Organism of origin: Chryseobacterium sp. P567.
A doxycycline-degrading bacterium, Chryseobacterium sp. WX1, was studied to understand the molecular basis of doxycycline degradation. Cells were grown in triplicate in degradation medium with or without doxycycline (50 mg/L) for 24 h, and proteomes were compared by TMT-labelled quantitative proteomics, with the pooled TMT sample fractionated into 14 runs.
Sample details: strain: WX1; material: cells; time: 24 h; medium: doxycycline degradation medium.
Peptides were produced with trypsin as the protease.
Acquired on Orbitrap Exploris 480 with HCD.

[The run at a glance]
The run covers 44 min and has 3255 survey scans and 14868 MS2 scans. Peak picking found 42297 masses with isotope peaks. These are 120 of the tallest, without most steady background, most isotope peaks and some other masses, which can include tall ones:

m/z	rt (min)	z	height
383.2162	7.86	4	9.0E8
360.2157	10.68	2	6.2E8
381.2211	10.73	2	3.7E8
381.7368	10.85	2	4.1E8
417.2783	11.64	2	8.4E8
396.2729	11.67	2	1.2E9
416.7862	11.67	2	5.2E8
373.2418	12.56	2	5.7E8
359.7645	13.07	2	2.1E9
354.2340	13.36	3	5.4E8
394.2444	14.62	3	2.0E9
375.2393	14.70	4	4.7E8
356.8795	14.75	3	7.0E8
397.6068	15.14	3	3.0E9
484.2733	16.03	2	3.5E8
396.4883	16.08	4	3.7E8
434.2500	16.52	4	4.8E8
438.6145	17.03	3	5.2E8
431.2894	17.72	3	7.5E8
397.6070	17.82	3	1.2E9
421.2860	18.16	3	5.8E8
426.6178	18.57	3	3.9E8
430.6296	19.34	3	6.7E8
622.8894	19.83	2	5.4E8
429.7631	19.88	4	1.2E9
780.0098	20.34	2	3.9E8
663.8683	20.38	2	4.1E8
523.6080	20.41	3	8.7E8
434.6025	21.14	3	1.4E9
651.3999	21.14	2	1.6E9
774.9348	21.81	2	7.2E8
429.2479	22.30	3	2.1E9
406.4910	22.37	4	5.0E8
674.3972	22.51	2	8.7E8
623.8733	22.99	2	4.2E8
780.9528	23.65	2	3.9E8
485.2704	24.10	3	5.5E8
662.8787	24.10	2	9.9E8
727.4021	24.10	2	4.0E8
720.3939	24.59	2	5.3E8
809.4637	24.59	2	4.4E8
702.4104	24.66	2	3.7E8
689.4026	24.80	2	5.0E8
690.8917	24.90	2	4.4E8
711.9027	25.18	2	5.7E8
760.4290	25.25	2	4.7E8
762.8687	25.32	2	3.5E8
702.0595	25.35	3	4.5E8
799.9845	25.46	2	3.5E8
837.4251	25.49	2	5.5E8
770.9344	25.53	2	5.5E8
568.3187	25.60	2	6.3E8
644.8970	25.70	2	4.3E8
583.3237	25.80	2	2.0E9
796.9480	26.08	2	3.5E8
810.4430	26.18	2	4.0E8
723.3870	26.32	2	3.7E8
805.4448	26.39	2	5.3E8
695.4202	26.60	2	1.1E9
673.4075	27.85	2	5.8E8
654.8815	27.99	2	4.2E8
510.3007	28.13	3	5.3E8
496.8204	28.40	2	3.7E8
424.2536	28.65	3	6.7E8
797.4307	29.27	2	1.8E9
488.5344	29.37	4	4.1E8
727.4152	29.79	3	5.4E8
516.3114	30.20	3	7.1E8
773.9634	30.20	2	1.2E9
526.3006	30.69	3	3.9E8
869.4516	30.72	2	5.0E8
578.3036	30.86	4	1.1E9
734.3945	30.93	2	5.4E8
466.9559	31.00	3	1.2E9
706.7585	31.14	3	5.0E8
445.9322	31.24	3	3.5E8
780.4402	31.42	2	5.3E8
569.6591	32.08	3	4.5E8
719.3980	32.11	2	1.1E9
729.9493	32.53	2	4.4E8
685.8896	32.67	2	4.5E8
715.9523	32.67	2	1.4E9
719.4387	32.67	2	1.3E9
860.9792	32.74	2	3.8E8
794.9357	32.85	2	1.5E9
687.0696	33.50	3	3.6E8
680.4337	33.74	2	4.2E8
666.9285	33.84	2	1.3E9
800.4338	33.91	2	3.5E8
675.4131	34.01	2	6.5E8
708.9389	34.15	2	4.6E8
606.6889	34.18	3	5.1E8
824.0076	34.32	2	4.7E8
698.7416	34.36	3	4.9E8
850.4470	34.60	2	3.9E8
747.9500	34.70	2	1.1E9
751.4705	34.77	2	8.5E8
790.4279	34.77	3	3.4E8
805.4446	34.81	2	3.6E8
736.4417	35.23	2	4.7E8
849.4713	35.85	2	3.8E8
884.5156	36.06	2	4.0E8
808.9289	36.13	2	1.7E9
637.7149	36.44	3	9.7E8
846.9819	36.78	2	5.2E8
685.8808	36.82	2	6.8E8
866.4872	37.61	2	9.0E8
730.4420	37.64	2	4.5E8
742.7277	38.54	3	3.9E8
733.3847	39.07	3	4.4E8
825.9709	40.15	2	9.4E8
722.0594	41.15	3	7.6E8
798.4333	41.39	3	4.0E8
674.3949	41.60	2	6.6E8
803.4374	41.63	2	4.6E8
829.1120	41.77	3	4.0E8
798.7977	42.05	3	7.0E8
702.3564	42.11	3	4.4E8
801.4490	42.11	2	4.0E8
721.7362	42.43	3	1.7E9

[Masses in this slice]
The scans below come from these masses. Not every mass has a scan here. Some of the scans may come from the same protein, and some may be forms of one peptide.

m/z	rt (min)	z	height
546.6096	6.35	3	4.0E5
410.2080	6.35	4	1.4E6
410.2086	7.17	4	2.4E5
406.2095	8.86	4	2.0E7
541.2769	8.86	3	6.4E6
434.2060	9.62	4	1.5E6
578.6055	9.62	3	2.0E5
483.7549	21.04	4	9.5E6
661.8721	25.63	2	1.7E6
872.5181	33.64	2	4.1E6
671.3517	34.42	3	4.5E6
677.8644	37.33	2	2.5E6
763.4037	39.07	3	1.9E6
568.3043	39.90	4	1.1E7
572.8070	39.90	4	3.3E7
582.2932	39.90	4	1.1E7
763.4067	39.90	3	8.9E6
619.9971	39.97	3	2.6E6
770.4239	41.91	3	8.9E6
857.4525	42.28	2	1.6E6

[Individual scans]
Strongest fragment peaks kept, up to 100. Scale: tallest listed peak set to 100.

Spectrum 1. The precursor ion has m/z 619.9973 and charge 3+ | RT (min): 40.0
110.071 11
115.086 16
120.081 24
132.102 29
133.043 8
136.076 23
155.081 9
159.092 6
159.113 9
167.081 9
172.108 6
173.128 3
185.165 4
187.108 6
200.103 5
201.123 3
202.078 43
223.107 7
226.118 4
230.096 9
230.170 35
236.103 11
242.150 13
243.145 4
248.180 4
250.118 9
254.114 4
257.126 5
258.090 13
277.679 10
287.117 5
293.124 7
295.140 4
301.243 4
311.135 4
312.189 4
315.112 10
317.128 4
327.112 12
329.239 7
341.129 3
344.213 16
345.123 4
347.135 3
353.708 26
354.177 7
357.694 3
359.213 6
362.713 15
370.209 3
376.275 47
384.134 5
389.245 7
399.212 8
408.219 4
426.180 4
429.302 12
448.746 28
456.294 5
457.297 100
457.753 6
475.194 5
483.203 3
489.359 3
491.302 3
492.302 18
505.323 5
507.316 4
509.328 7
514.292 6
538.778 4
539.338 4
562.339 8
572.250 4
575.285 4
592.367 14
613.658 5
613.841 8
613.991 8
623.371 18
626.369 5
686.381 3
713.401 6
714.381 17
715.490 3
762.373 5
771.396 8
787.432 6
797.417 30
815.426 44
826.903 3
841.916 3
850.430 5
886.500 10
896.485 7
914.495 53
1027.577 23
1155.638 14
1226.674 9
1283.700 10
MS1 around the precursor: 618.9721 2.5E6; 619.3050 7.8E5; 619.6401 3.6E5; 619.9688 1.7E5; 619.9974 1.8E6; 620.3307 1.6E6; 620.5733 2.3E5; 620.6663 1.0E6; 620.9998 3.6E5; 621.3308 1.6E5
Potential peptides:
* [+229.1629]-NIPC[+57.0215]TVIQAGPC[+57.0215]SVL: 0.99
From: Large ribosomal subunit protein uL3 (rplC, A0A411DNP4, Chryseobacterium indologenes)
Peak annotations: 132.10 is y1+, 133.04 is immonium C(cam), 226.12 is int(AGP), 230.17 is whole tag, 257.13 is int(QAG), 315.11 is int(GPC[+57.0215]), 327.11 is int(PC[+57.0215]S-H2O), 344.21 is b1+, 345.12 is int(PC[+57.0215]S), 347.14 is int(C[+57.0215]SV), 354.18 is int(QAGP), 370.21 is int(IQAG), 429.30 is a2+, 457.30 is b2+, 575.29 is y5+, 613.99 is precursor-H2O+++, 686.38 is a4+, 714.38 is b4+, 787.43 is a5+, 797.42 is b5-H2O+, 815.43 is b5+, 886.50 is a6+, 896.49 is b6-H2O+, 914.50 is b6+, 1027.58 is b7+, 1155.64 is b8+, 1226.67 is b9+, 1283.70 is b10+

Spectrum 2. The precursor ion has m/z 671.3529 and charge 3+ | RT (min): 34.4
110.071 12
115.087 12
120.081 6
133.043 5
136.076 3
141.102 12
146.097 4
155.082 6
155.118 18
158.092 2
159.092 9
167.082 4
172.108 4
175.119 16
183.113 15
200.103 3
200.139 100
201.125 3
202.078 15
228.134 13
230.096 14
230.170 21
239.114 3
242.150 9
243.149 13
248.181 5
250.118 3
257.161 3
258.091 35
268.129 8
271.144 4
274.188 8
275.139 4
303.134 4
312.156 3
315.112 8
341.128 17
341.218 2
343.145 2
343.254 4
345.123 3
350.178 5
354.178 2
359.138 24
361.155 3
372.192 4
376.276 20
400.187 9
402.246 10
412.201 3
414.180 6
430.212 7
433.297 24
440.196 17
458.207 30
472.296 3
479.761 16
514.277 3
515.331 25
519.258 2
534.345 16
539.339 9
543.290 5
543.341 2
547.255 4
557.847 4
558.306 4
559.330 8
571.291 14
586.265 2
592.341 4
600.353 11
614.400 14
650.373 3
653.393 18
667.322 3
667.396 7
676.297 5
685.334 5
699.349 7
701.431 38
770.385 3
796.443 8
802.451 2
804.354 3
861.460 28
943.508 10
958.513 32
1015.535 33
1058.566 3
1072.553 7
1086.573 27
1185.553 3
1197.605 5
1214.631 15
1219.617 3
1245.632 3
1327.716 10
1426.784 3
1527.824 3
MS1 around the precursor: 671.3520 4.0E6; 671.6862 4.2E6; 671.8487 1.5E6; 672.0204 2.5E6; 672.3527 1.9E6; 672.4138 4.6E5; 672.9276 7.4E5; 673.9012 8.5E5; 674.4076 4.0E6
Potential peptides:
* NIPC[+57.0215]TVIQAGPC[+57.0215]SVLQVR: 0.99
From: Large ribosomal subunit protein uL3 (rplC, A0A411DNP4, Chryseobacterium indologenes)
Peak annotations: 133.04 is immonium C(cam), 158.09 is y1-NH3+, 175.12 is y1+, 200.14 is a2+, 228.13 is b2+, 257.16 is y2-NH3+, 274.19 is y2+, 315.11 is int(GPC[+57.0215]), 341.13 is int(PC[+57.0215]T-H2O), 341.22 is int(VIQ), 343.15 is int(C[+57.0215]TV-H2O), 345.12 is int(PC[+57.0215]S), 354.18 is int(QAGP), 359.14 is int(PC[+57.0215]T), 361.16 is int(C[+57.0215]TV), 402.25 is y3+, 458.21 is int(PC[+57.0215]TV), 479.76 is y8++, 515.33 is y4+, 571.29 is int(PC[+57.0215]TVI), 586.27 is b5+, 614.40 is y5+, 667.32 is b6-H2O+, 685.33 is b6+, 699.35 is int(PC[+57.0215]TVIQ), 701.43 is y6+, 861.46 is y7+, 958.51 is y8+, 1015.54 is y9+, 1086.57 is y10+, 1197.61 is y11-NH3+, 1214.63 is y11+, 1327.72 is y12+, 1426.78 is y13+, 1527.82 is y14+

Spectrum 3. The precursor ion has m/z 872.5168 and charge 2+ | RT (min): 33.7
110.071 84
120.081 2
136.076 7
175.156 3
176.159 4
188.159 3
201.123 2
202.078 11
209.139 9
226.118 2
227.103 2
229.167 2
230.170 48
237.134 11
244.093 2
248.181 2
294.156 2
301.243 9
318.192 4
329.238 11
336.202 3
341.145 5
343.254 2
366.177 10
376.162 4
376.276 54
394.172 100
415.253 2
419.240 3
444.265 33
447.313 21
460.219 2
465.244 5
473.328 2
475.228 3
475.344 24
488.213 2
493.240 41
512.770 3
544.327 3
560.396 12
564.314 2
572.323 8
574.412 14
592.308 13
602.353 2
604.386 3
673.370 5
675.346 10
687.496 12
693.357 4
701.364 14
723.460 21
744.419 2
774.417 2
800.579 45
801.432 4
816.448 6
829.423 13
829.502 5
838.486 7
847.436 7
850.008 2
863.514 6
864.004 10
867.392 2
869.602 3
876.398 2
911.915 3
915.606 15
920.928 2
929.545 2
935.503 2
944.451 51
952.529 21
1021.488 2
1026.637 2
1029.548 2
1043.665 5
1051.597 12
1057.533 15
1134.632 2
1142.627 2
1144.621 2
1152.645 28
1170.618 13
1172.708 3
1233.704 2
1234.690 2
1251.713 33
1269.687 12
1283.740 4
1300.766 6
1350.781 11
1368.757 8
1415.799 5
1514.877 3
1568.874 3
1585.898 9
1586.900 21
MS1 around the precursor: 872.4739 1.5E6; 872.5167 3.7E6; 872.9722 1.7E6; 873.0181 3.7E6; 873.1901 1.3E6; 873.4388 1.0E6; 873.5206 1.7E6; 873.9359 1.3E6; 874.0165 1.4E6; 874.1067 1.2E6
Potential peptides:
* [+229.1629]-VDQEQN[+0.9840]LLVVK[+229.1629]: 0.99
From: Large ribosomal subunit protein uL3 (rplC, A0A411DNP4, Chryseobacterium indologenes)
Peak annotations: 230.17 is whole tag, 301.24 is a1+, 329.24 is b1+, 376.28 is y1+, 444.27 is b2+, 475.34 is y2+, 544.33 is a3+, 572.32 is b3+, 574.41 is y3+, 673.37 is a4+, 687.50 is y4+, 701.36 is b4+, 800.58 is y5+, 801.43 is a5+, 829.42 is b5+, 863.51 is precursor-H2O++, 864.00 is precursor-NH3++, 915.61 is y6+, 944.45 is b6+, 1026.64 is y7-NH3+, 1043.67 is y7+, 1057.53 is b7+, 1142.63 is a8+, 1170.62 is b8+, 1172.71 is y8+, 1269.69 is b9+, 1283.74 is y9-NH3+, 1300.77 is y9+, 1368.76 is b10+, 1415.80 is y10+

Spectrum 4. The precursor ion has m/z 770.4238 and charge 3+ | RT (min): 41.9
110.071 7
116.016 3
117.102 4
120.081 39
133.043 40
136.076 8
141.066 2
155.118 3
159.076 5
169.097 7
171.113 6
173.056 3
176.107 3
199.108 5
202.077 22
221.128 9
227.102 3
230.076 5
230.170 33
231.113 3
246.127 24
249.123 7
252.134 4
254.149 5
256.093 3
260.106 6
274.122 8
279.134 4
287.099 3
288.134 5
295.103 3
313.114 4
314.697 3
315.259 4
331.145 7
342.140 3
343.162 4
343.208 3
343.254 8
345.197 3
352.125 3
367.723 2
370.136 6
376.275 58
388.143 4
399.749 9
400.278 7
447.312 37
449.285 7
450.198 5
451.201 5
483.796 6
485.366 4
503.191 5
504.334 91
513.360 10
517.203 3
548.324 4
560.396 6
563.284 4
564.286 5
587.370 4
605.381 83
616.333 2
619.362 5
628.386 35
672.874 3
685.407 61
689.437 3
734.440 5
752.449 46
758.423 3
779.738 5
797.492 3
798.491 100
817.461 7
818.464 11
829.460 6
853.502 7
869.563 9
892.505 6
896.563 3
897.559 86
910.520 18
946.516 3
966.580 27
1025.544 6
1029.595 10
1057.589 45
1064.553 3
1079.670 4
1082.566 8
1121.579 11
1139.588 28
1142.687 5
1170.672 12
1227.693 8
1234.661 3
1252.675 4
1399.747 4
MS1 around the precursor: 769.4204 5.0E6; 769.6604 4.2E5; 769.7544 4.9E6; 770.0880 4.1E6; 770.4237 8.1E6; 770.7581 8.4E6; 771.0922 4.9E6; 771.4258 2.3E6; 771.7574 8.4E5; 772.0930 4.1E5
Potential peptides:
* [+229.1629]-LGIDGLVC[+57.0215]IGGDGTFTGAK[+229.1629]: 0.99
From: ATP-dependent 6-phosphofructokinase (pfkA, A0A411DKE8, Chryseobacterium indologenes)
Peak annotations: 120.08 is immonium F, 133.04 is immonium C(cam), 141.07 is int(GT-H2O), 159.08 is int(GT), 171.11 is int(GI), 173.06 is int(DG), 221.13 is int(TF-CO), 230.08 is int(GGD), 230.17 is whole tag, 231.11 is int(TF-H2O), 246.13 is int(C[+57.0215]I-CO), 249.12 is int(TF), 260.11 is int(VC[+57.0215]), 274.12 is int(C[+57.0215]I), 287.10 is int(GGDG), 315.26 is a1+, 331.15 is int(C[+57.0215]IG), 343.16 is int(GIDG), 343.25 is b1+, 367.72 is y5-H2O++, 376.28 is y1+, 400.28 is b2+, 447.31 is y2+, 485.37 is a3+, 504.33 is y3+, 513.36 is b3+, 587.37 is y4-H2O+, 605.38 is y4+, 628.39 is b4+, 685.41 is b5+, 734.44 is y5-H2O+, 752.45 is y5+, 798.49 is b6+, 853.50 is y6+, 869.56 is a7+, 892.51 is y7-H2O+, 897.56 is b7+, 910.52 is y7+, 1025.54 is y8+, 1029.60 is a8+, 1057.59 is b8+, 1064.55 is y9-H2O+, 1082.57 is y9+, 1121.58 is y10-H2O+, 1139.59 is y10+, 1142.69 is a9+, 1170.67 is b9+, 1227.69 is b10+, 1234.66 is y11-H2O+, 1252.68 is y11+, 1399.75 is b12+

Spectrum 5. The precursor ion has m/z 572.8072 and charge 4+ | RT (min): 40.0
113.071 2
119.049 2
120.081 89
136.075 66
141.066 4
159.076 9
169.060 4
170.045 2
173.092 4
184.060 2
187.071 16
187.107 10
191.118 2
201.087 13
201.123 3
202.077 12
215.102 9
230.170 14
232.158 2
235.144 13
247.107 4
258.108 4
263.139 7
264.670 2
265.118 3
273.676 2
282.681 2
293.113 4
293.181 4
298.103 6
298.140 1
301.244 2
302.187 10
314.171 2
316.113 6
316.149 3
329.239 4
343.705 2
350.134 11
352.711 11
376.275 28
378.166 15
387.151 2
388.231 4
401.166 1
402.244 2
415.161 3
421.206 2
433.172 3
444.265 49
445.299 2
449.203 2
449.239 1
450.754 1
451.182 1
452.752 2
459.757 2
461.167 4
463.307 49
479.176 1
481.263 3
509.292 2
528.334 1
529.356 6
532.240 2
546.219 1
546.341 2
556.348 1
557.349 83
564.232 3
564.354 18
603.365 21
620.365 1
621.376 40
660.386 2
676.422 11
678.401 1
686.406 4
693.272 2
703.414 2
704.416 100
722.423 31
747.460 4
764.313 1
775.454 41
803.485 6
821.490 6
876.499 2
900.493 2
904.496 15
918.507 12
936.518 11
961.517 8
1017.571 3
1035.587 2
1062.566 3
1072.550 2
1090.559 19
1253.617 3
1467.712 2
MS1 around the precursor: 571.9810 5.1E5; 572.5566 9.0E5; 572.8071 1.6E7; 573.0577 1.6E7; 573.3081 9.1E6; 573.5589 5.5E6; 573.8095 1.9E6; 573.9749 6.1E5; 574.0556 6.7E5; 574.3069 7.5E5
Potential peptides:
* [+229.1629]-VDLFAEGEYVDVTGTSK[+229.1629]: 0.99
From: Large ribosomal subunit protein uL3 (rplC, A0A411DNP4, Chryseobacterium indologenes)
Peak annotations: 120.08 is immonium F, 136.08 is immonium Y, 141.07 is int(TG-H2O), 159.08 is int(TG), 169.06 is int(EG-H2O), 173.09 is int(AE-CO), 187.07 is int(EG), 187.11 is int(VD-CO), 201.09 is int(AE), 201.12 is int(VT), 215.10 is int(VD), 230.17 is whole tag, 232.16 is y2++, 235.14 is int(YV-CO), 258.11 is int(AEG), 263.14 is int(YV), 265.12 is int(EY-CO), 273.68 is y3-H2O++, 282.68 is y3++, 293.11 is int(EY), 298.10 is int(EGE-H2O), 298.14 is int(DVT-H2O), 301.24 is a1+, 302.19 is y4-H2O++, 314.17 is int(VDV), 316.11 is int(EGE), 316.15 is int(DVT), 329.24 is b1+, 350.13 is int(GEY), 352.71 is y5-H2O++, 376.28 is y1+, 378.17 is int(YVD), 387.15 is int(AEGE), 402.24 is y6-H2O++, 444.27 is b2+, 445.30 is y2-H2O+, 449.20 is int(GEYV), 459.76 is y7-H2O++, 463.31 is y2+, 479.18 is int(EGEY), 509.29 is y8-H2O++, 529.36 is a3+, 546.34 is y3-H2O+, 557.35 is b3+, 564.35 is y3+, 603.37 is y4-H2O+, 621.38 is y4+, 676.42 is a4+, 686.41 is b4-H2O+, 704.42 is b4+, 722.42 is y5+, 747.46 is a5+, 775.45 is b5+, 803.49 is y6-H2O+, 821.49 is y6+, 876.50 is a6+, 904.50 is b6+, 918.51 is y7-H2O+, 936.52 is y7+, 961.52 is b7+, 1017.57 is y8-H2O+, 1035.59 is y8+, 1062.57 is a8+, 1072.55 is b8-H2O+, 1090.56 is b8+, 1253.62 is b9+, 1467.71 is b11+

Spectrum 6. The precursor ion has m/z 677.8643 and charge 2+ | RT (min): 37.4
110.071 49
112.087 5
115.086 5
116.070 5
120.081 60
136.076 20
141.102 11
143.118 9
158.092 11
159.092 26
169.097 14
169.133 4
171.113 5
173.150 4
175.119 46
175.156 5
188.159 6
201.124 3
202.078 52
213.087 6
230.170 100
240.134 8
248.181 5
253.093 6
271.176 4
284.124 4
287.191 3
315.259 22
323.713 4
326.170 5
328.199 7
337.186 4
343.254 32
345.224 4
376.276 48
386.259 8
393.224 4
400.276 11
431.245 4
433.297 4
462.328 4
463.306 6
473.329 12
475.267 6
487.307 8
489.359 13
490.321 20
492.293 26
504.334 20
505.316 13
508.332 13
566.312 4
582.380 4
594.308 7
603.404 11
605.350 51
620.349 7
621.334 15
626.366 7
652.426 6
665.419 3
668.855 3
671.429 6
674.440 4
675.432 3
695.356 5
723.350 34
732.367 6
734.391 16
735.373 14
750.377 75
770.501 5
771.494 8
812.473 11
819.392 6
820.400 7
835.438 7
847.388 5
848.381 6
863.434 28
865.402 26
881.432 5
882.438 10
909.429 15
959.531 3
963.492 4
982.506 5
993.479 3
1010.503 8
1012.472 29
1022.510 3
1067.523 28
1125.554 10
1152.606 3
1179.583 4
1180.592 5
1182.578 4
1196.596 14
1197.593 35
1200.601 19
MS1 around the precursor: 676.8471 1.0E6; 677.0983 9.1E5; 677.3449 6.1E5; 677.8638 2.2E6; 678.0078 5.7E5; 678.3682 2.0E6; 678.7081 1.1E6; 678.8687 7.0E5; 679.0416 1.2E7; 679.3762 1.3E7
Potential peptides:
* [+229.1629]-IFN[+0.9840]EEFGIR: 0.99
From: ATP-dependent 6-phosphofructokinase (pfkA, A0A411DKE8, Chryseobacterium indologenes)
Peak annotations: 112.09 is immonium R-NH3, 120.08 is immonium F, 158.09 is y1-NH3+, 175.12 is y1+, 230.17 is whole tag, 271.18 is y2-NH3+, 315.26 is a1+, 328.20 is y3-NH3+, 343.25 is b1+, 345.22 is y3+, 462.33 is a2+, 475.27 is y4-NH3+, 490.32 is b2+, 492.29 is y4+, 605.35 is b3+, 621.33 is y5+, 668.86 is precursor-H2O++, 732.37 is y6-H2O+, 734.39 is b4+, 750.38 is y6+, 835.44 is a5+, 847.39 is y7-H2O+, 848.38 is y7-NH3+, 863.43 is b5+, 865.40 is y7+, 982.51 is a6+, 993.48 is b6-NH3+, 1010.50 is b6+, 1012.47 is y8+, 1067.52 is b7+

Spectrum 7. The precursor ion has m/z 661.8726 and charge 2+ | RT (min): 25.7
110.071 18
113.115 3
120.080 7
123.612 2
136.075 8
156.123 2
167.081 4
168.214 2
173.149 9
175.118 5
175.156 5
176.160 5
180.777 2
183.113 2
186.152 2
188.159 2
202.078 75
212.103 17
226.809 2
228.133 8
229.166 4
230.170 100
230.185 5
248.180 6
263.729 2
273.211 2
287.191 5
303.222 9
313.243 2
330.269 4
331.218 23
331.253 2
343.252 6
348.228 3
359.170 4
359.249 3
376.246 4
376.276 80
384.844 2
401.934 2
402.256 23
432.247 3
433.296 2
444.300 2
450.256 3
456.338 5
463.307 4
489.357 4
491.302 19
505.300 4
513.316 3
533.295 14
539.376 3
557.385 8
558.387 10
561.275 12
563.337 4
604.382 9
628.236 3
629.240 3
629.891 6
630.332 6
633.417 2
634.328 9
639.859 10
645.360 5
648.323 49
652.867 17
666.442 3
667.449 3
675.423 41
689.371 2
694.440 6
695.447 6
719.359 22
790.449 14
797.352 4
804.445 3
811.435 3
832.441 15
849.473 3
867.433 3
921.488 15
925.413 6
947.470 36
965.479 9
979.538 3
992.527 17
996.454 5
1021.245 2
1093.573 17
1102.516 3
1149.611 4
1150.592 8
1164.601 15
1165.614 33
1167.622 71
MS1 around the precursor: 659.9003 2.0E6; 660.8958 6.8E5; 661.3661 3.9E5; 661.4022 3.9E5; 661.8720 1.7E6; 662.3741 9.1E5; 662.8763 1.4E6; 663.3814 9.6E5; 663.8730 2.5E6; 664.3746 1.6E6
Potential peptides:
* [+229.1629]-TAMDAIDK[+229.1629]: 0.99
From: ATP-dependent 6-phosphofructokinase (pfkA, A0A411DKE8, Chryseobacterium indologenes)
Peak annotations: 230.17 is whole tag, 303.22 is a1+, 331.22 is b1+, 359.25 is y1-NH3+, 376.28 is y1+, 402.26 is b2+, 491.30 is y2+, 505.30 is a3+, 533.30 is b3+, 604.38 is y3+, 648.32 is b4+, 652.87 is precursor-H2O++, 675.42 is y4+, 719.36 is b5+, 790.45 is y5+, 804.45 is a6+, 832.44 is b6+, 921.49 is y6+, 947.47 is b7+, 992.53 is y7+

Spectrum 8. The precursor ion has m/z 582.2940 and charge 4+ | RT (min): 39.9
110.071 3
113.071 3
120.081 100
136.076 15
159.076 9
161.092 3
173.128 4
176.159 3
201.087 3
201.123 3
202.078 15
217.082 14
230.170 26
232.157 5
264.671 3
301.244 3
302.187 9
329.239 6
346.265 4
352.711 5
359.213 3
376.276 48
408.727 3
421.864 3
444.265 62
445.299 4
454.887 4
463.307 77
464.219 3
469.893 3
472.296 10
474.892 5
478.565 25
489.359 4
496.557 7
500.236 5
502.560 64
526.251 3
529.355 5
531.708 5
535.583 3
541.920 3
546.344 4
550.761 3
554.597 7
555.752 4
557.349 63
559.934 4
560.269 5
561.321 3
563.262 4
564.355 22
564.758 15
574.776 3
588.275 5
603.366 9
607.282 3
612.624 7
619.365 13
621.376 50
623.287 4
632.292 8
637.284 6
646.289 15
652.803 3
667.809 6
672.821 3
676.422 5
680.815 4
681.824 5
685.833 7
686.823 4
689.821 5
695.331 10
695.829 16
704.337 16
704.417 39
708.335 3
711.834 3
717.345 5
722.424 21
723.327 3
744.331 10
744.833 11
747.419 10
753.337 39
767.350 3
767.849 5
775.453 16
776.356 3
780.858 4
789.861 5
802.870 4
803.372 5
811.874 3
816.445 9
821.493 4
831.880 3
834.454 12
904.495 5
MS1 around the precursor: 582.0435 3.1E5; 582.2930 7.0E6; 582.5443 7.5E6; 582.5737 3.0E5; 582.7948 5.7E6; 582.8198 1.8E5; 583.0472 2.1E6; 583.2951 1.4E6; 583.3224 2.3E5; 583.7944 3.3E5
Relative to scan 5, this peptide measures about 37.95 Da heavier. Recurring here: scan 5's b6+, y1+, y2+, y2++, y3+, y4+, y5+ and y6+.
Potential peptides:
* [+229.1629]-VDLFAEGEYVDVTGTSK[+229.1629] + a calcium ion in place of two protons (+37.947 Da) (site open): 0.90
From: Large ribosomal subunit protein uL3 (rplC, A0A411DNP4, Chryseobacterium indologenes)
Peak annotations: 120.08 is immonium F, 136.08 is immonium Y, 159.08 is int(TG), 173.13 is int(VT-CO), 201.09 is int(AE), 201.12 is int(VT), 230.17 is whole tag, 232.16 is y2++, 301.24 is a1+, 302.19 is y4-H2O++, 329.24 is b1+, 352.71 is y5-H2O++, 376.28 is y1+, 444.27 is b2+, 445.30 is y2-H2O+, 463.31 is y2+, 500.24 is y16++++, 529.36 is a3+, 546.34 is y3-H2O+, 557.35 is b3+, 564.36 is y3+, 603.37 is y4-H2O+, 621.38 is y4+, 676.42 is a4+, 704.42 is b4+, 711.83 is y11++, 722.42 is y5+, 767.35 is y12-H2O++, 767.85 is y12-NH3++, 775.45 is b5+, 776.36 is y12++, 802.87 is y13-H2O++, 803.37 is y13-H2O++ isotope, 811.87 is y13++, 821.49 is y6+, 904.50 is b6+

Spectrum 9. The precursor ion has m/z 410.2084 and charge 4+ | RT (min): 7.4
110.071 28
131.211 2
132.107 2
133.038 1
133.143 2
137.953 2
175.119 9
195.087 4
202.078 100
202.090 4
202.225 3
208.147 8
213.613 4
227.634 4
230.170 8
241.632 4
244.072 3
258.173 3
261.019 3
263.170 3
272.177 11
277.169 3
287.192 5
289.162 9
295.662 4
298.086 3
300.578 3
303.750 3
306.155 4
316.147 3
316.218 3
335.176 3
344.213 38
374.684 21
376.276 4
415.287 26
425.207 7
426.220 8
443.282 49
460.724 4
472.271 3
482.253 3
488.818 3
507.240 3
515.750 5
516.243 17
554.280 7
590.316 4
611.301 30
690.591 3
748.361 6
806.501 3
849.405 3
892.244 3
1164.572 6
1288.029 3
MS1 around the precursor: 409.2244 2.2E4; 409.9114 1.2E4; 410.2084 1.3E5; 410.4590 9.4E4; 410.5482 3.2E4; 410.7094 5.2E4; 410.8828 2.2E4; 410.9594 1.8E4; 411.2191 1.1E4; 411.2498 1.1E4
Potential peptides:
* [+229.1629]-GGVM[+15.9949]QATHGQHNR: 0.99
From: Large ribosomal subunit protein uL3 (rplC, A0A411DNP4, Chryseobacterium indologenes)
Peak annotations: 110.07 is immonium H, 175.12 is y1+, 195.09 is int(HG), 213.61 is y3++, 230.17 is whole tag, 287.19 is b1+, 289.16 is y2+, 306.16 is y5++, 316.22 is a2+, 344.21 is b2+, 374.68 is y6++, 415.29 is a3+, 425.21 is y7++, 426.22 is y3+, 443.28 is b3+, 460.72 is y8++, 515.75 is y9-H2O++, 516.24 is y9-NH3++, 554.28 is y4+, 590.32 is b4+, 611.30 is y5+, 748.36 is y6+, 849.41 is y7+

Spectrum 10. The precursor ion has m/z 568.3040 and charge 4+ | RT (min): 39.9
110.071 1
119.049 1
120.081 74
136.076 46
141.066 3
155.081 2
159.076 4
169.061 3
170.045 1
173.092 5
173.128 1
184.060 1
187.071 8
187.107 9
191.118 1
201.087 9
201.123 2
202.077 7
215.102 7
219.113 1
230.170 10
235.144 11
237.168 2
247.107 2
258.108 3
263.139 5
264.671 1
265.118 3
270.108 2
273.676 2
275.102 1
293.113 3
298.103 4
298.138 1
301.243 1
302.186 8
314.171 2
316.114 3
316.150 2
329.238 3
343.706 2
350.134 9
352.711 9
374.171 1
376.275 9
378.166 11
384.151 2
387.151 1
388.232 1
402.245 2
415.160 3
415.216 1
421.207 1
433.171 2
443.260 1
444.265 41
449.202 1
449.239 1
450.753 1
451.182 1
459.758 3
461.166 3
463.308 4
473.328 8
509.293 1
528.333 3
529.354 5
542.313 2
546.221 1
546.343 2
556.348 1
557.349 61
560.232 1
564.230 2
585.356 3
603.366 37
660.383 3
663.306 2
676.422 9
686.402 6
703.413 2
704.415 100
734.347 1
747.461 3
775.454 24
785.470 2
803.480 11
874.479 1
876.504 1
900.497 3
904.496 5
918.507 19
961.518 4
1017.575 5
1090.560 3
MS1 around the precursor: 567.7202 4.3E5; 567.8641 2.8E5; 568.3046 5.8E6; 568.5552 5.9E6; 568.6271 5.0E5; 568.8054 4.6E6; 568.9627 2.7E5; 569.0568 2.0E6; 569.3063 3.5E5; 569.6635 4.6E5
Against scan 5, this peptide measures about 18.01 Da lighter. Recurring here: scan 5's b3+, b4+, b5+, b6+, b7+, b8+, y1+ and y2+. Moved by the same mass, divided by the ion's charge: scan 5's y3+ to 546.34, y3++ to 273.68, y4+ to 603.37, y6+ to 803.48, y7+ to 918.51.
Potential peptides:
* [+229.1629]-VDLFAEGEYVDVTGT[-18.0106]SK[+229.1629]: 0.85
* none of these: 0.15
From: Large ribosomal subunit protein uL3 (rplC, A0A411DNP4, Chryseobacterium indologenes)
Peak annotations: 120.08 is immonium F, 136.08 is immonium Y, 141.07 is int(GT[-18.0106]), 159.08 is int(TG), 169.06 is int(EG-H2O), 173.09 is int(AE-CO), 173.13 is int(VT-CO), 187.07 is int(EG), 187.11 is int(VD-CO), 191.12 is int(FA-CO), 201.09 is int(AE), 201.12 is int(VT), 215.10 is int(VD), 219.11 is int(FA), 230.17 is whole tag, 235.14 is int(YV-CO), 258.11 is int(AEG), 263.14 is int(YV), 264.67 is y3-H2O++, 265.12 is int(EY-CO), 273.68 is y3++, 275.10 is int(EY-H2O), 293.11 is int(EY), 298.10 is int(EGE-H2O), 298.14 is int(DVT-H2O), 301.24 is a1+, 302.19 is y4++, 314.17 is int(VDV), 316.11 is int(EGE), 316.15 is int(DVT), 329.24 is b1+, 343.71 is y5-H2O++, 350.13 is int(GEY), 352.71 is y5++, 376.28 is y1+, 378.17 is int(YVD), 387.15 is int(AEGE), 402.25 is y6++, 415.22 is int(VDVT), 444.27 is b2+, 449.20 is int(GEYV), 450.75 is y7-H2O++, 459.76 is y7++, 463.31 is y2+, 509.29 is y8++, 528.33 is y3-H2O+, 529.35 is a3+, 546.34 is y3+, 557.35 is b3+, 585.36 is y4-H2O+, 603.37 is y4+, 676.42 is a4+, 686.40 is b4-H2O+, 704.42 is b4+, 747.46 is a5+, 775.45 is b5+, 785.47 is y6-H2O+, 803.48 is y6+, 876.50 is a6+, 900.50 is y7-H2O+, 904.50 is b6+, 918.51 is y7+, 961.52 is b7+, 1017.58 is y8+, 1090.56 is b8+

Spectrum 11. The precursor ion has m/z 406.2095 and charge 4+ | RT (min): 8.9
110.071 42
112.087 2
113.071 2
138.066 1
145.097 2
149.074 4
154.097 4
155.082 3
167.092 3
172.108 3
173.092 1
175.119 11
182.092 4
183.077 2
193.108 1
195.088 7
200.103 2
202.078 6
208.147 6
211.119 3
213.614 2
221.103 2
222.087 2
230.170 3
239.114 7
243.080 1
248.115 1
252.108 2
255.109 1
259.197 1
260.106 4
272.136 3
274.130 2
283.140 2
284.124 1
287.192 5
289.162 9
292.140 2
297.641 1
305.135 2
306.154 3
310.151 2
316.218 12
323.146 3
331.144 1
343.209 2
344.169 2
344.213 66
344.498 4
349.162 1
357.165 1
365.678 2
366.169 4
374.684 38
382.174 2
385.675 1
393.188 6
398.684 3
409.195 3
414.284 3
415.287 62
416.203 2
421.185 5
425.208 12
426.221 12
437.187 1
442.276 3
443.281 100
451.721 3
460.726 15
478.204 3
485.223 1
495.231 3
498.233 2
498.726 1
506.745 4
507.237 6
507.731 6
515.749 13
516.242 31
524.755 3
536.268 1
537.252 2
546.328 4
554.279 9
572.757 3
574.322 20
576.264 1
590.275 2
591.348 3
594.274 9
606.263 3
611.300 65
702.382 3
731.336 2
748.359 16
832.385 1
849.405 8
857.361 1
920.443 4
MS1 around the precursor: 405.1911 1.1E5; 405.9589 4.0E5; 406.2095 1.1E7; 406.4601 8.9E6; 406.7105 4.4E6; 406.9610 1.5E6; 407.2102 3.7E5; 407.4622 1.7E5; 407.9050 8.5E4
Compared with scan 9, this peptide measures about 16.00 Da lighter. Recurring here: scan 9's y4+, y5+, y5++, y6+, y6++, y7+, y7++ and y8++. Shifted by that mass: that scan's b4+ to 574.32.
Potential peptides:
* [+229.1629]-GGVMQATHGQHNR: 0.99
From: Large ribosomal subunit protein uL3 (rplC, A0A411DNP4, Chryseobacterium indologenes)
Peak annotations: 110.07 is immonium H, 112.09 is immonium R-NH3, 145.10 is int(AT-CO), 155.08 is int(AT-H2O), 167.09 is int(HG-CO), 172.11 is int(QA-CO), 173.09 is int(AT), 175.12 is y1+, 195.09 is int(HG), 200.10 is int(QA), 211.12 is int(TH-CO), 213.61 is y3++, 221.10 is int(TH-H2O), 230.17 is whole tag, 239.11 is int(TH), 252.11 is int(HN), 259.20 is a1+, 260.11 is int(MQ), 272.14 is y2-NH3+, 287.19 is b1+, 289.16 is y2+, 292.14 is int(ATH-H2O), 297.64 is y5-NH3++, 306.15 is y5++, 310.15 is int(ATH), 316.22 is a2+, 323.15 is int(HGQ), 331.14 is int(MQA), 344.21 is b2+, 366.17 is y6-NH3++, 374.68 is y6++, 409.20 is y3-NH3+, 415.29 is a3+, 416.20 is y7-H2O++, 425.21 is y7++, 426.22 is y3+, 437.19 is int(GQHN), 443.28 is b3+, 451.72 is y8-H2O++, 460.73 is y8++, 515.75 is y9-H2O++, 516.24 is y9-NH3++, 524.76 is y9++, 536.27 is y4-H2O+, 537.25 is y4-NH3+, 546.33 is a4+, 554.28 is y4+, 574.32 is b4+, 590.28 is y10++, 594.27 is y5-NH3+, 611.30 is y5+, 702.38 is b5+, 731.34 is y6-NH3+, 748.36 is y6+, 832.39 is y7-NH3+, 849.41 is y7+, 920.44 is y8+

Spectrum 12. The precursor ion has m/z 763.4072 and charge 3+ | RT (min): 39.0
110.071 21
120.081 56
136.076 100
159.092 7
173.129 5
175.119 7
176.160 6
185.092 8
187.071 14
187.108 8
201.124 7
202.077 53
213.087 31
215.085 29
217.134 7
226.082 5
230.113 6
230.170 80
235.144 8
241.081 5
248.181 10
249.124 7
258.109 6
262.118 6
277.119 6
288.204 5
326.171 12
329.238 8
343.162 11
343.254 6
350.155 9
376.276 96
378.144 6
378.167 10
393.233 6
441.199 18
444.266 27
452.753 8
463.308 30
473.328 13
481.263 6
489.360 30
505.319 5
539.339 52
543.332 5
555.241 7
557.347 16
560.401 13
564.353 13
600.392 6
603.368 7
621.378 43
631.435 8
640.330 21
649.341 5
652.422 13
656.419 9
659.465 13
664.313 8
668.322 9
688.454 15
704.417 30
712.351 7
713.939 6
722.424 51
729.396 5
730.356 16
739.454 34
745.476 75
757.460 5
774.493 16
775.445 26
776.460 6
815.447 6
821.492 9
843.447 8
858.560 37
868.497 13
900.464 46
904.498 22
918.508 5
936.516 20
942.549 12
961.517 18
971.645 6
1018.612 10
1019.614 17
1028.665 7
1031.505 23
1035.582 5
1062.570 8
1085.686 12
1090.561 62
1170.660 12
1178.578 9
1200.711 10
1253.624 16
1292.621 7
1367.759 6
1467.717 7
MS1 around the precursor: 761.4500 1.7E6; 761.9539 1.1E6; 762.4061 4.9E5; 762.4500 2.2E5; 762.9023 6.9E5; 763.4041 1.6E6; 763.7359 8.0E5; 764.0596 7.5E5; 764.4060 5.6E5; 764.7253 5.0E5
The same neutral mass as scan 5, in a different charge state. The peaks in common include scan 5's y1+, y2+, y3+, y4+, y5+, y6+, y7+ and y8+.
Potential peptides:
* [+229.1629]-VDLFAEGEYVDVTGTSK[+229.1629]: 0.99
From: Large ribosomal subunit protein uL3 (rplC, A0A411DNP4, Chryseobacterium indologenes)
Peak annotations: 120.08 is immonium F, 136.08 is immonium Y, 173.13 is int(VT-CO), 187.07 is int(EG), 201.12 is int(VT), 230.17 is whole tag, 258.11 is int(AEG), 329.24 is b1+, 376.28 is y1+, 378.17 is int(YVD), 444.27 is b2+, 463.31 is y2+, 539.34 is b3-H2O+, 557.35 is b3+, 564.35 is y3+, 603.37 is y4-H2O+, 621.38 is y4+, 704.42 is b4+, 722.42 is y5+, 821.49 is y6+, 904.50 is b6+, 918.51 is y7-H2O+, 936.52 is y7+, 961.52 is b7+, 1035.58 is y8+, 1062.57 is a8+, 1090.56 is b8+, 1253.62 is b9+, 1467.72 is b11+

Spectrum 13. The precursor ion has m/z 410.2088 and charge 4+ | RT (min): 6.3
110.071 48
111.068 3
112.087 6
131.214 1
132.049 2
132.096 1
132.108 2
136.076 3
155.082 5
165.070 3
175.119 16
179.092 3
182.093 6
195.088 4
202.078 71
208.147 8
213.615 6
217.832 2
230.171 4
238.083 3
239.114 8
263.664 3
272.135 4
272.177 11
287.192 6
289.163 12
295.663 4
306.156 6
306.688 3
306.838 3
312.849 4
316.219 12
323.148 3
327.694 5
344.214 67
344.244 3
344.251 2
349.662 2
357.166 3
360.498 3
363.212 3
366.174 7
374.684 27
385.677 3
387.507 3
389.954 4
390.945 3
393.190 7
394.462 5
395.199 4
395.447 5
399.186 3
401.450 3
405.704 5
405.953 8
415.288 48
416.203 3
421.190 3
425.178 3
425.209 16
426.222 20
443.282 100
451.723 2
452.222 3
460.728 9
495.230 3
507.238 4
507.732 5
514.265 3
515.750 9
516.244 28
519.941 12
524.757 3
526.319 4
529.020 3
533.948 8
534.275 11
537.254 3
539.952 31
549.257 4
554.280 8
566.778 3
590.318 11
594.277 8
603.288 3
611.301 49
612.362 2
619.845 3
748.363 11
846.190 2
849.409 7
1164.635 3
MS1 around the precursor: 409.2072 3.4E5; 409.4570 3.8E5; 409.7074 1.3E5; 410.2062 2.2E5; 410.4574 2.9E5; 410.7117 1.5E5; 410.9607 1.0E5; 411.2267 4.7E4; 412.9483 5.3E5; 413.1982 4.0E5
Same precursor as scan 9. The peaks in common include that scan's y4+, y5+, y5++, y6+, y6++, y7+, y7++ and y8++.
Potential peptides:
* [+229.1629]-GGVM[+15.9949]QATHGQHNR: 0.99
From: Large ribosomal subunit protein uL3 (rplC, A0A411DNP4, Chryseobacterium indologenes)
Peak annotations: 110.07 is immonium H, 112.09 is immonium R-NH3, 175.12 is y1+, 195.09 is int(HG), 213.62 is y3++, 230.17 is whole tag, 239.11 is int(TH), 272.14 is y2-NH3+, 287.19 is b1+, 289.16 is y2+, 306.16 is y5++, 316.22 is a2+, 323.15 is int(HGQ), 344.21 is b2+, 366.17 is y6-NH3++, 374.68 is y6++, 399.19 is y10+++, 405.70 is precursor-H2O++++, 405.95 is precursor-NH3++++, 415.29 is a3+, 416.20 is y7-H2O++, 425.21 is y7++, 426.22 is y3+, 443.28 is b3+, 451.72 is y8-H2O++, 452.22 is y8-H2O++ isotope, 460.73 is y8++, 514.27 is b8++, 515.75 is y9-H2O++, 516.24 is y9-NH3++, 524.76 is y9++, 526.32 is b4-CH4SO+, 537.25 is y4-NH3+, 554.28 is y4+, 590.32 is b4+, 594.28 is y5-NH3+, 611.30 is y5+, 748.36 is y6+, 849.41 is y7+

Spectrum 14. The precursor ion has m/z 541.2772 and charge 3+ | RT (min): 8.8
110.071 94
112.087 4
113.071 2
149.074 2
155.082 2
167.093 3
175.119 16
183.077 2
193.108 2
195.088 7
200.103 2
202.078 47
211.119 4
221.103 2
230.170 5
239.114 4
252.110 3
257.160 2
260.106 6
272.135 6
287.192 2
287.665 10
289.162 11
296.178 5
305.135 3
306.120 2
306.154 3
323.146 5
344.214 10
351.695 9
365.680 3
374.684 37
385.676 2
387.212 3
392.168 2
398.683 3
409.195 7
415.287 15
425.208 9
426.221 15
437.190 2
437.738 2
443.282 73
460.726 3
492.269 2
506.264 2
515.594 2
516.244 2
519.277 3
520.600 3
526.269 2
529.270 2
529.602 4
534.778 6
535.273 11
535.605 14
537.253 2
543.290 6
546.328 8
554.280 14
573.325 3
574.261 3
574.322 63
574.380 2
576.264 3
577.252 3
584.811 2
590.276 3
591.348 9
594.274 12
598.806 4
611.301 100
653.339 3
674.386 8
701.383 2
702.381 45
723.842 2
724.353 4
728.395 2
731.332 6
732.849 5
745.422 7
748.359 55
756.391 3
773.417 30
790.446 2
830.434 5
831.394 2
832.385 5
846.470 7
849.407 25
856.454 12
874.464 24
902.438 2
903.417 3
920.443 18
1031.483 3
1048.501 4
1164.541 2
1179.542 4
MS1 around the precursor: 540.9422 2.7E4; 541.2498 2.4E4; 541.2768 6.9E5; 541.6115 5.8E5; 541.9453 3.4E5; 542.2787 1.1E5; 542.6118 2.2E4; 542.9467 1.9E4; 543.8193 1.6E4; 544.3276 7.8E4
The same neutral mass as scan 11, in a different charge state and at about the same time. The peaks in common include scan 11's y5++, y6+, y6++, y7+, y7++, y8+, y8++ and y10++.
Potential peptides:
* [+229.1629]-GGVMQATHGQHNR: 0.99
From: Large ribosomal subunit protein uL3 (rplC, A0A411DNP4, Chryseobacterium indologenes)
Peak annotations: 110.07 is immonium H, 112.09 is immonium R-NH3, 167.09 is int(HG-CO), 175.12 is y1+, 195.09 is int(HG), 200.10 is int(QA), 211.12 is int(TH-CO), 221.10 is int(TH-H2O), 230.17 is whole tag, 239.11 is int(TH), 252.11 is int(HN), 260.11 is int(MQ), 272.14 is y2-NH3+, 287.19 is b1+, 289.16 is y2+, 306.15 is y5++, 323.15 is int(HGQ), 344.21 is b2+, 374.68 is y6++, 409.20 is y3-NH3+, 415.29 is a3+, 425.21 is y7++, 426.22 is y3+, 437.19 is int(GQHN), 443.28 is b3+, 460.73 is y8++, 506.26 is b8++, 516.24 is y9-NH3++, 534.78 is b9++, 535.27 is precursor-H2O+++, 535.61 is precursor-NH3+++, 537.25 is y4-NH3+, 546.33 is a4+, 554.28 is y4+, 574.32 is b4+, 590.28 is y10++, 594.27 is y5-NH3+, 598.81 is b10++, 611.30 is y5+, 674.39 is a5+, 702.38 is b5+, 724.35 is b12++, 731.33 is y6-NH3+, 745.42 is a6+, 748.36 is y6+, 756.39 is b6-NH3+, 773.42 is b6+, 831.39 is y7-H2O+, 832.39 is y7-NH3+, 846.47 is a7+, 849.41 is y7+, 856.45 is b7-H2O+, 874.46 is b7+, 902.44 is y8-H2O+, 903.42 is y8-NH3+, 920.44 is y8+, 1031.48 is y9-NH3+, 1048.50 is y9+, 1179.54 is y10+

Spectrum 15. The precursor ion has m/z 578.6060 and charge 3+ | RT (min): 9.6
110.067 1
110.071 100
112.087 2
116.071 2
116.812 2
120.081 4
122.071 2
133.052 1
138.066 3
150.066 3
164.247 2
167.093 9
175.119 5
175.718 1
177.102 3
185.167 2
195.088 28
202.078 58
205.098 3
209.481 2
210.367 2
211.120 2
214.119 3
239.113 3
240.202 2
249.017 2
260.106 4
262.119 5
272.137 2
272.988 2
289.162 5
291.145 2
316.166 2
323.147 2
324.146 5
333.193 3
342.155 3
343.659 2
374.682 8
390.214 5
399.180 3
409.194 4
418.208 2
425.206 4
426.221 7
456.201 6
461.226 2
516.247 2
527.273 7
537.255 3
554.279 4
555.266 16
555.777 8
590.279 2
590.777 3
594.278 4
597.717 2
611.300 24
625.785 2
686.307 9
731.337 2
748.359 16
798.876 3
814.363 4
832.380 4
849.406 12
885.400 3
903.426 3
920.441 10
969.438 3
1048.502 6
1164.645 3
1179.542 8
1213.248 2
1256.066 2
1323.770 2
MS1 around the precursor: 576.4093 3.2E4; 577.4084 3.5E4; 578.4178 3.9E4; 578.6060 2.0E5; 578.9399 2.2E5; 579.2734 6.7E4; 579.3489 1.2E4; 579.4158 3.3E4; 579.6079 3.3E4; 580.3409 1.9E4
Relative to scan 14, the neutral mass is about 111.99 Da heavier. The peaks in common include that scan's y6+, y6++, y7+, y7++, y8+, y9+, y10+ and y10++. Shifted by that mass: scan 14's b1+ to 399.18 (b4+ here), b2+ to 456.20 (b5+ here), b3+ to 555.27 (b6+ here), b4+ to 686.31 (b7+ here), b5+ to 814.36 (b8+ here).
Potential peptides:
* HGFGGVMQATHGQHNR: 0.99
From: Large ribosomal subunit protein uL3 (rplC, A0A411DNP4, Chryseobacterium indologenes)
Peak annotations: 110.07 is immonium H, 112.09 is immonium R-NH3, 120.08 is immonium F, 167.09 is a2+, 175.12 is y1+, 195.09 is b2+, 205.10 is y3-NH3++, 211.12 is int(TH-CO), 214.12 is int(GGV), 239.11 is int(TH), 260.11 is int(MQ), 262.12 is int(GFG), 272.14 is y2-NH3+, 289.16 is y2+, 323.15 is int(HGQ), 324.15 is b3-H2O+, 342.16 is b3+, 343.66 is b7++, 374.68 is y6++, 399.18 is b4+, 409.19 is y3-NH3+, 425.21 is y7++, 426.22 is y3+, 456.20 is b5+, 516.25 is y9-NH3++, 527.27 is a6+, 537.26 is b6-H2O+, 554.28 is y4+, 555.27 is b6+, 590.28 is y10++, 590.78 is y10++ isotope, 594.28 is y5-NH3+, 611.30 is y5+, 686.31 is b7+, 731.34 is y6-NH3+, 748.36 is y6+, 798.88 is y15++, 814.36 is b8+, 832.38 is y7-NH3+, 849.41 is y7+, 885.40 is b9+, 920.44 is y8+, 1048.50 is y9+, 1179.54 is y10+

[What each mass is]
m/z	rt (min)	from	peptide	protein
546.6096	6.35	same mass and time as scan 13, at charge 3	[+229.1629]-GGVM[+15.9949]QATHGQHNR	rplC
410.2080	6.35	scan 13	[+229.1629]-GGVM[+15.9949]QATHGQHNR	rplC
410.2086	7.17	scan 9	[+229.1629]-GGVM[+15.9949]QATHGQHNR	rplC
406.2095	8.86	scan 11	[+229.1629]-GGVMQATHGQHNR	rplC
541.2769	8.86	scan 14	[+229.1629]-GGVMQATHGQHNR	rplC
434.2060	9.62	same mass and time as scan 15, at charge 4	HGFGGVMQATHGQHNR	rplC
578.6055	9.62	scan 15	HGFGGVMQATHGQHNR	rplC
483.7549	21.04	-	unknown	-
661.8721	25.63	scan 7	[+229.1629]-TAMDAIDK[+229.1629]	pfkA
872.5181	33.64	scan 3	[+229.1629]-VDQEQN[+0.9840]LLVVK[+229.1629]	rplC
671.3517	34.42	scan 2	NIPC[+57.0215]TVIQAGPC[+57.0215]SVLQVR	rplC
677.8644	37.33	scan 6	[+229.1629]-IFN[+0.9840]EEFGIR	pfkA
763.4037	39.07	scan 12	[+229.1629]-VDLFAEGEYVDVTGTSK[+229.1629]	rplC
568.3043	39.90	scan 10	[+229.1629]-VDLFAEGEYVDVTGT[-18.0106]SK[+229.1629]	rplC
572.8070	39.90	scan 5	[+229.1629]-VDLFAEGEYVDVTGTSK[+229.1629]	rplC
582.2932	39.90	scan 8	[+229.1629]-VDLFAEGEYVDVTGTSK[+229.1629] with a calcium ion in place of two protons (+37.947 Da); the site is not settled	rplC
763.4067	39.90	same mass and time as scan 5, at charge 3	[+229.1629]-VDLFAEGEYVDVTGTSK[+229.1629]	rplC
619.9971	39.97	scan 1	[+229.1629]-NIPC[+57.0215]TVIQAGPC[+57.0215]SVL	rplC
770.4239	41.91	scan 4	[+229.1629]-LGIDGLVC[+57.0215]IGGDGTFTGAK[+229.1629]	pfkA
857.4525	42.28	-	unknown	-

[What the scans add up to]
- Scans 1, 2, 3, 5, 8, 9, 10, 11, 12, 13, 14 and 15: 6 peptides of Large ribosomal subunit protein uL3 (rplC, A0A411DNP4, Chryseobacterium indologenes). These scans cover residues 21-38, 98-114, 125-140 and 181-191 of its 208 residues.
- Scans 4, 6 and 7: 3 peptides of ATP-dependent 6-phosphofructokinase (pfkA, A0A411DKE8, Chryseobacterium indologenes). These scans cover residues 97-124 and 151-158 of its 328 residues.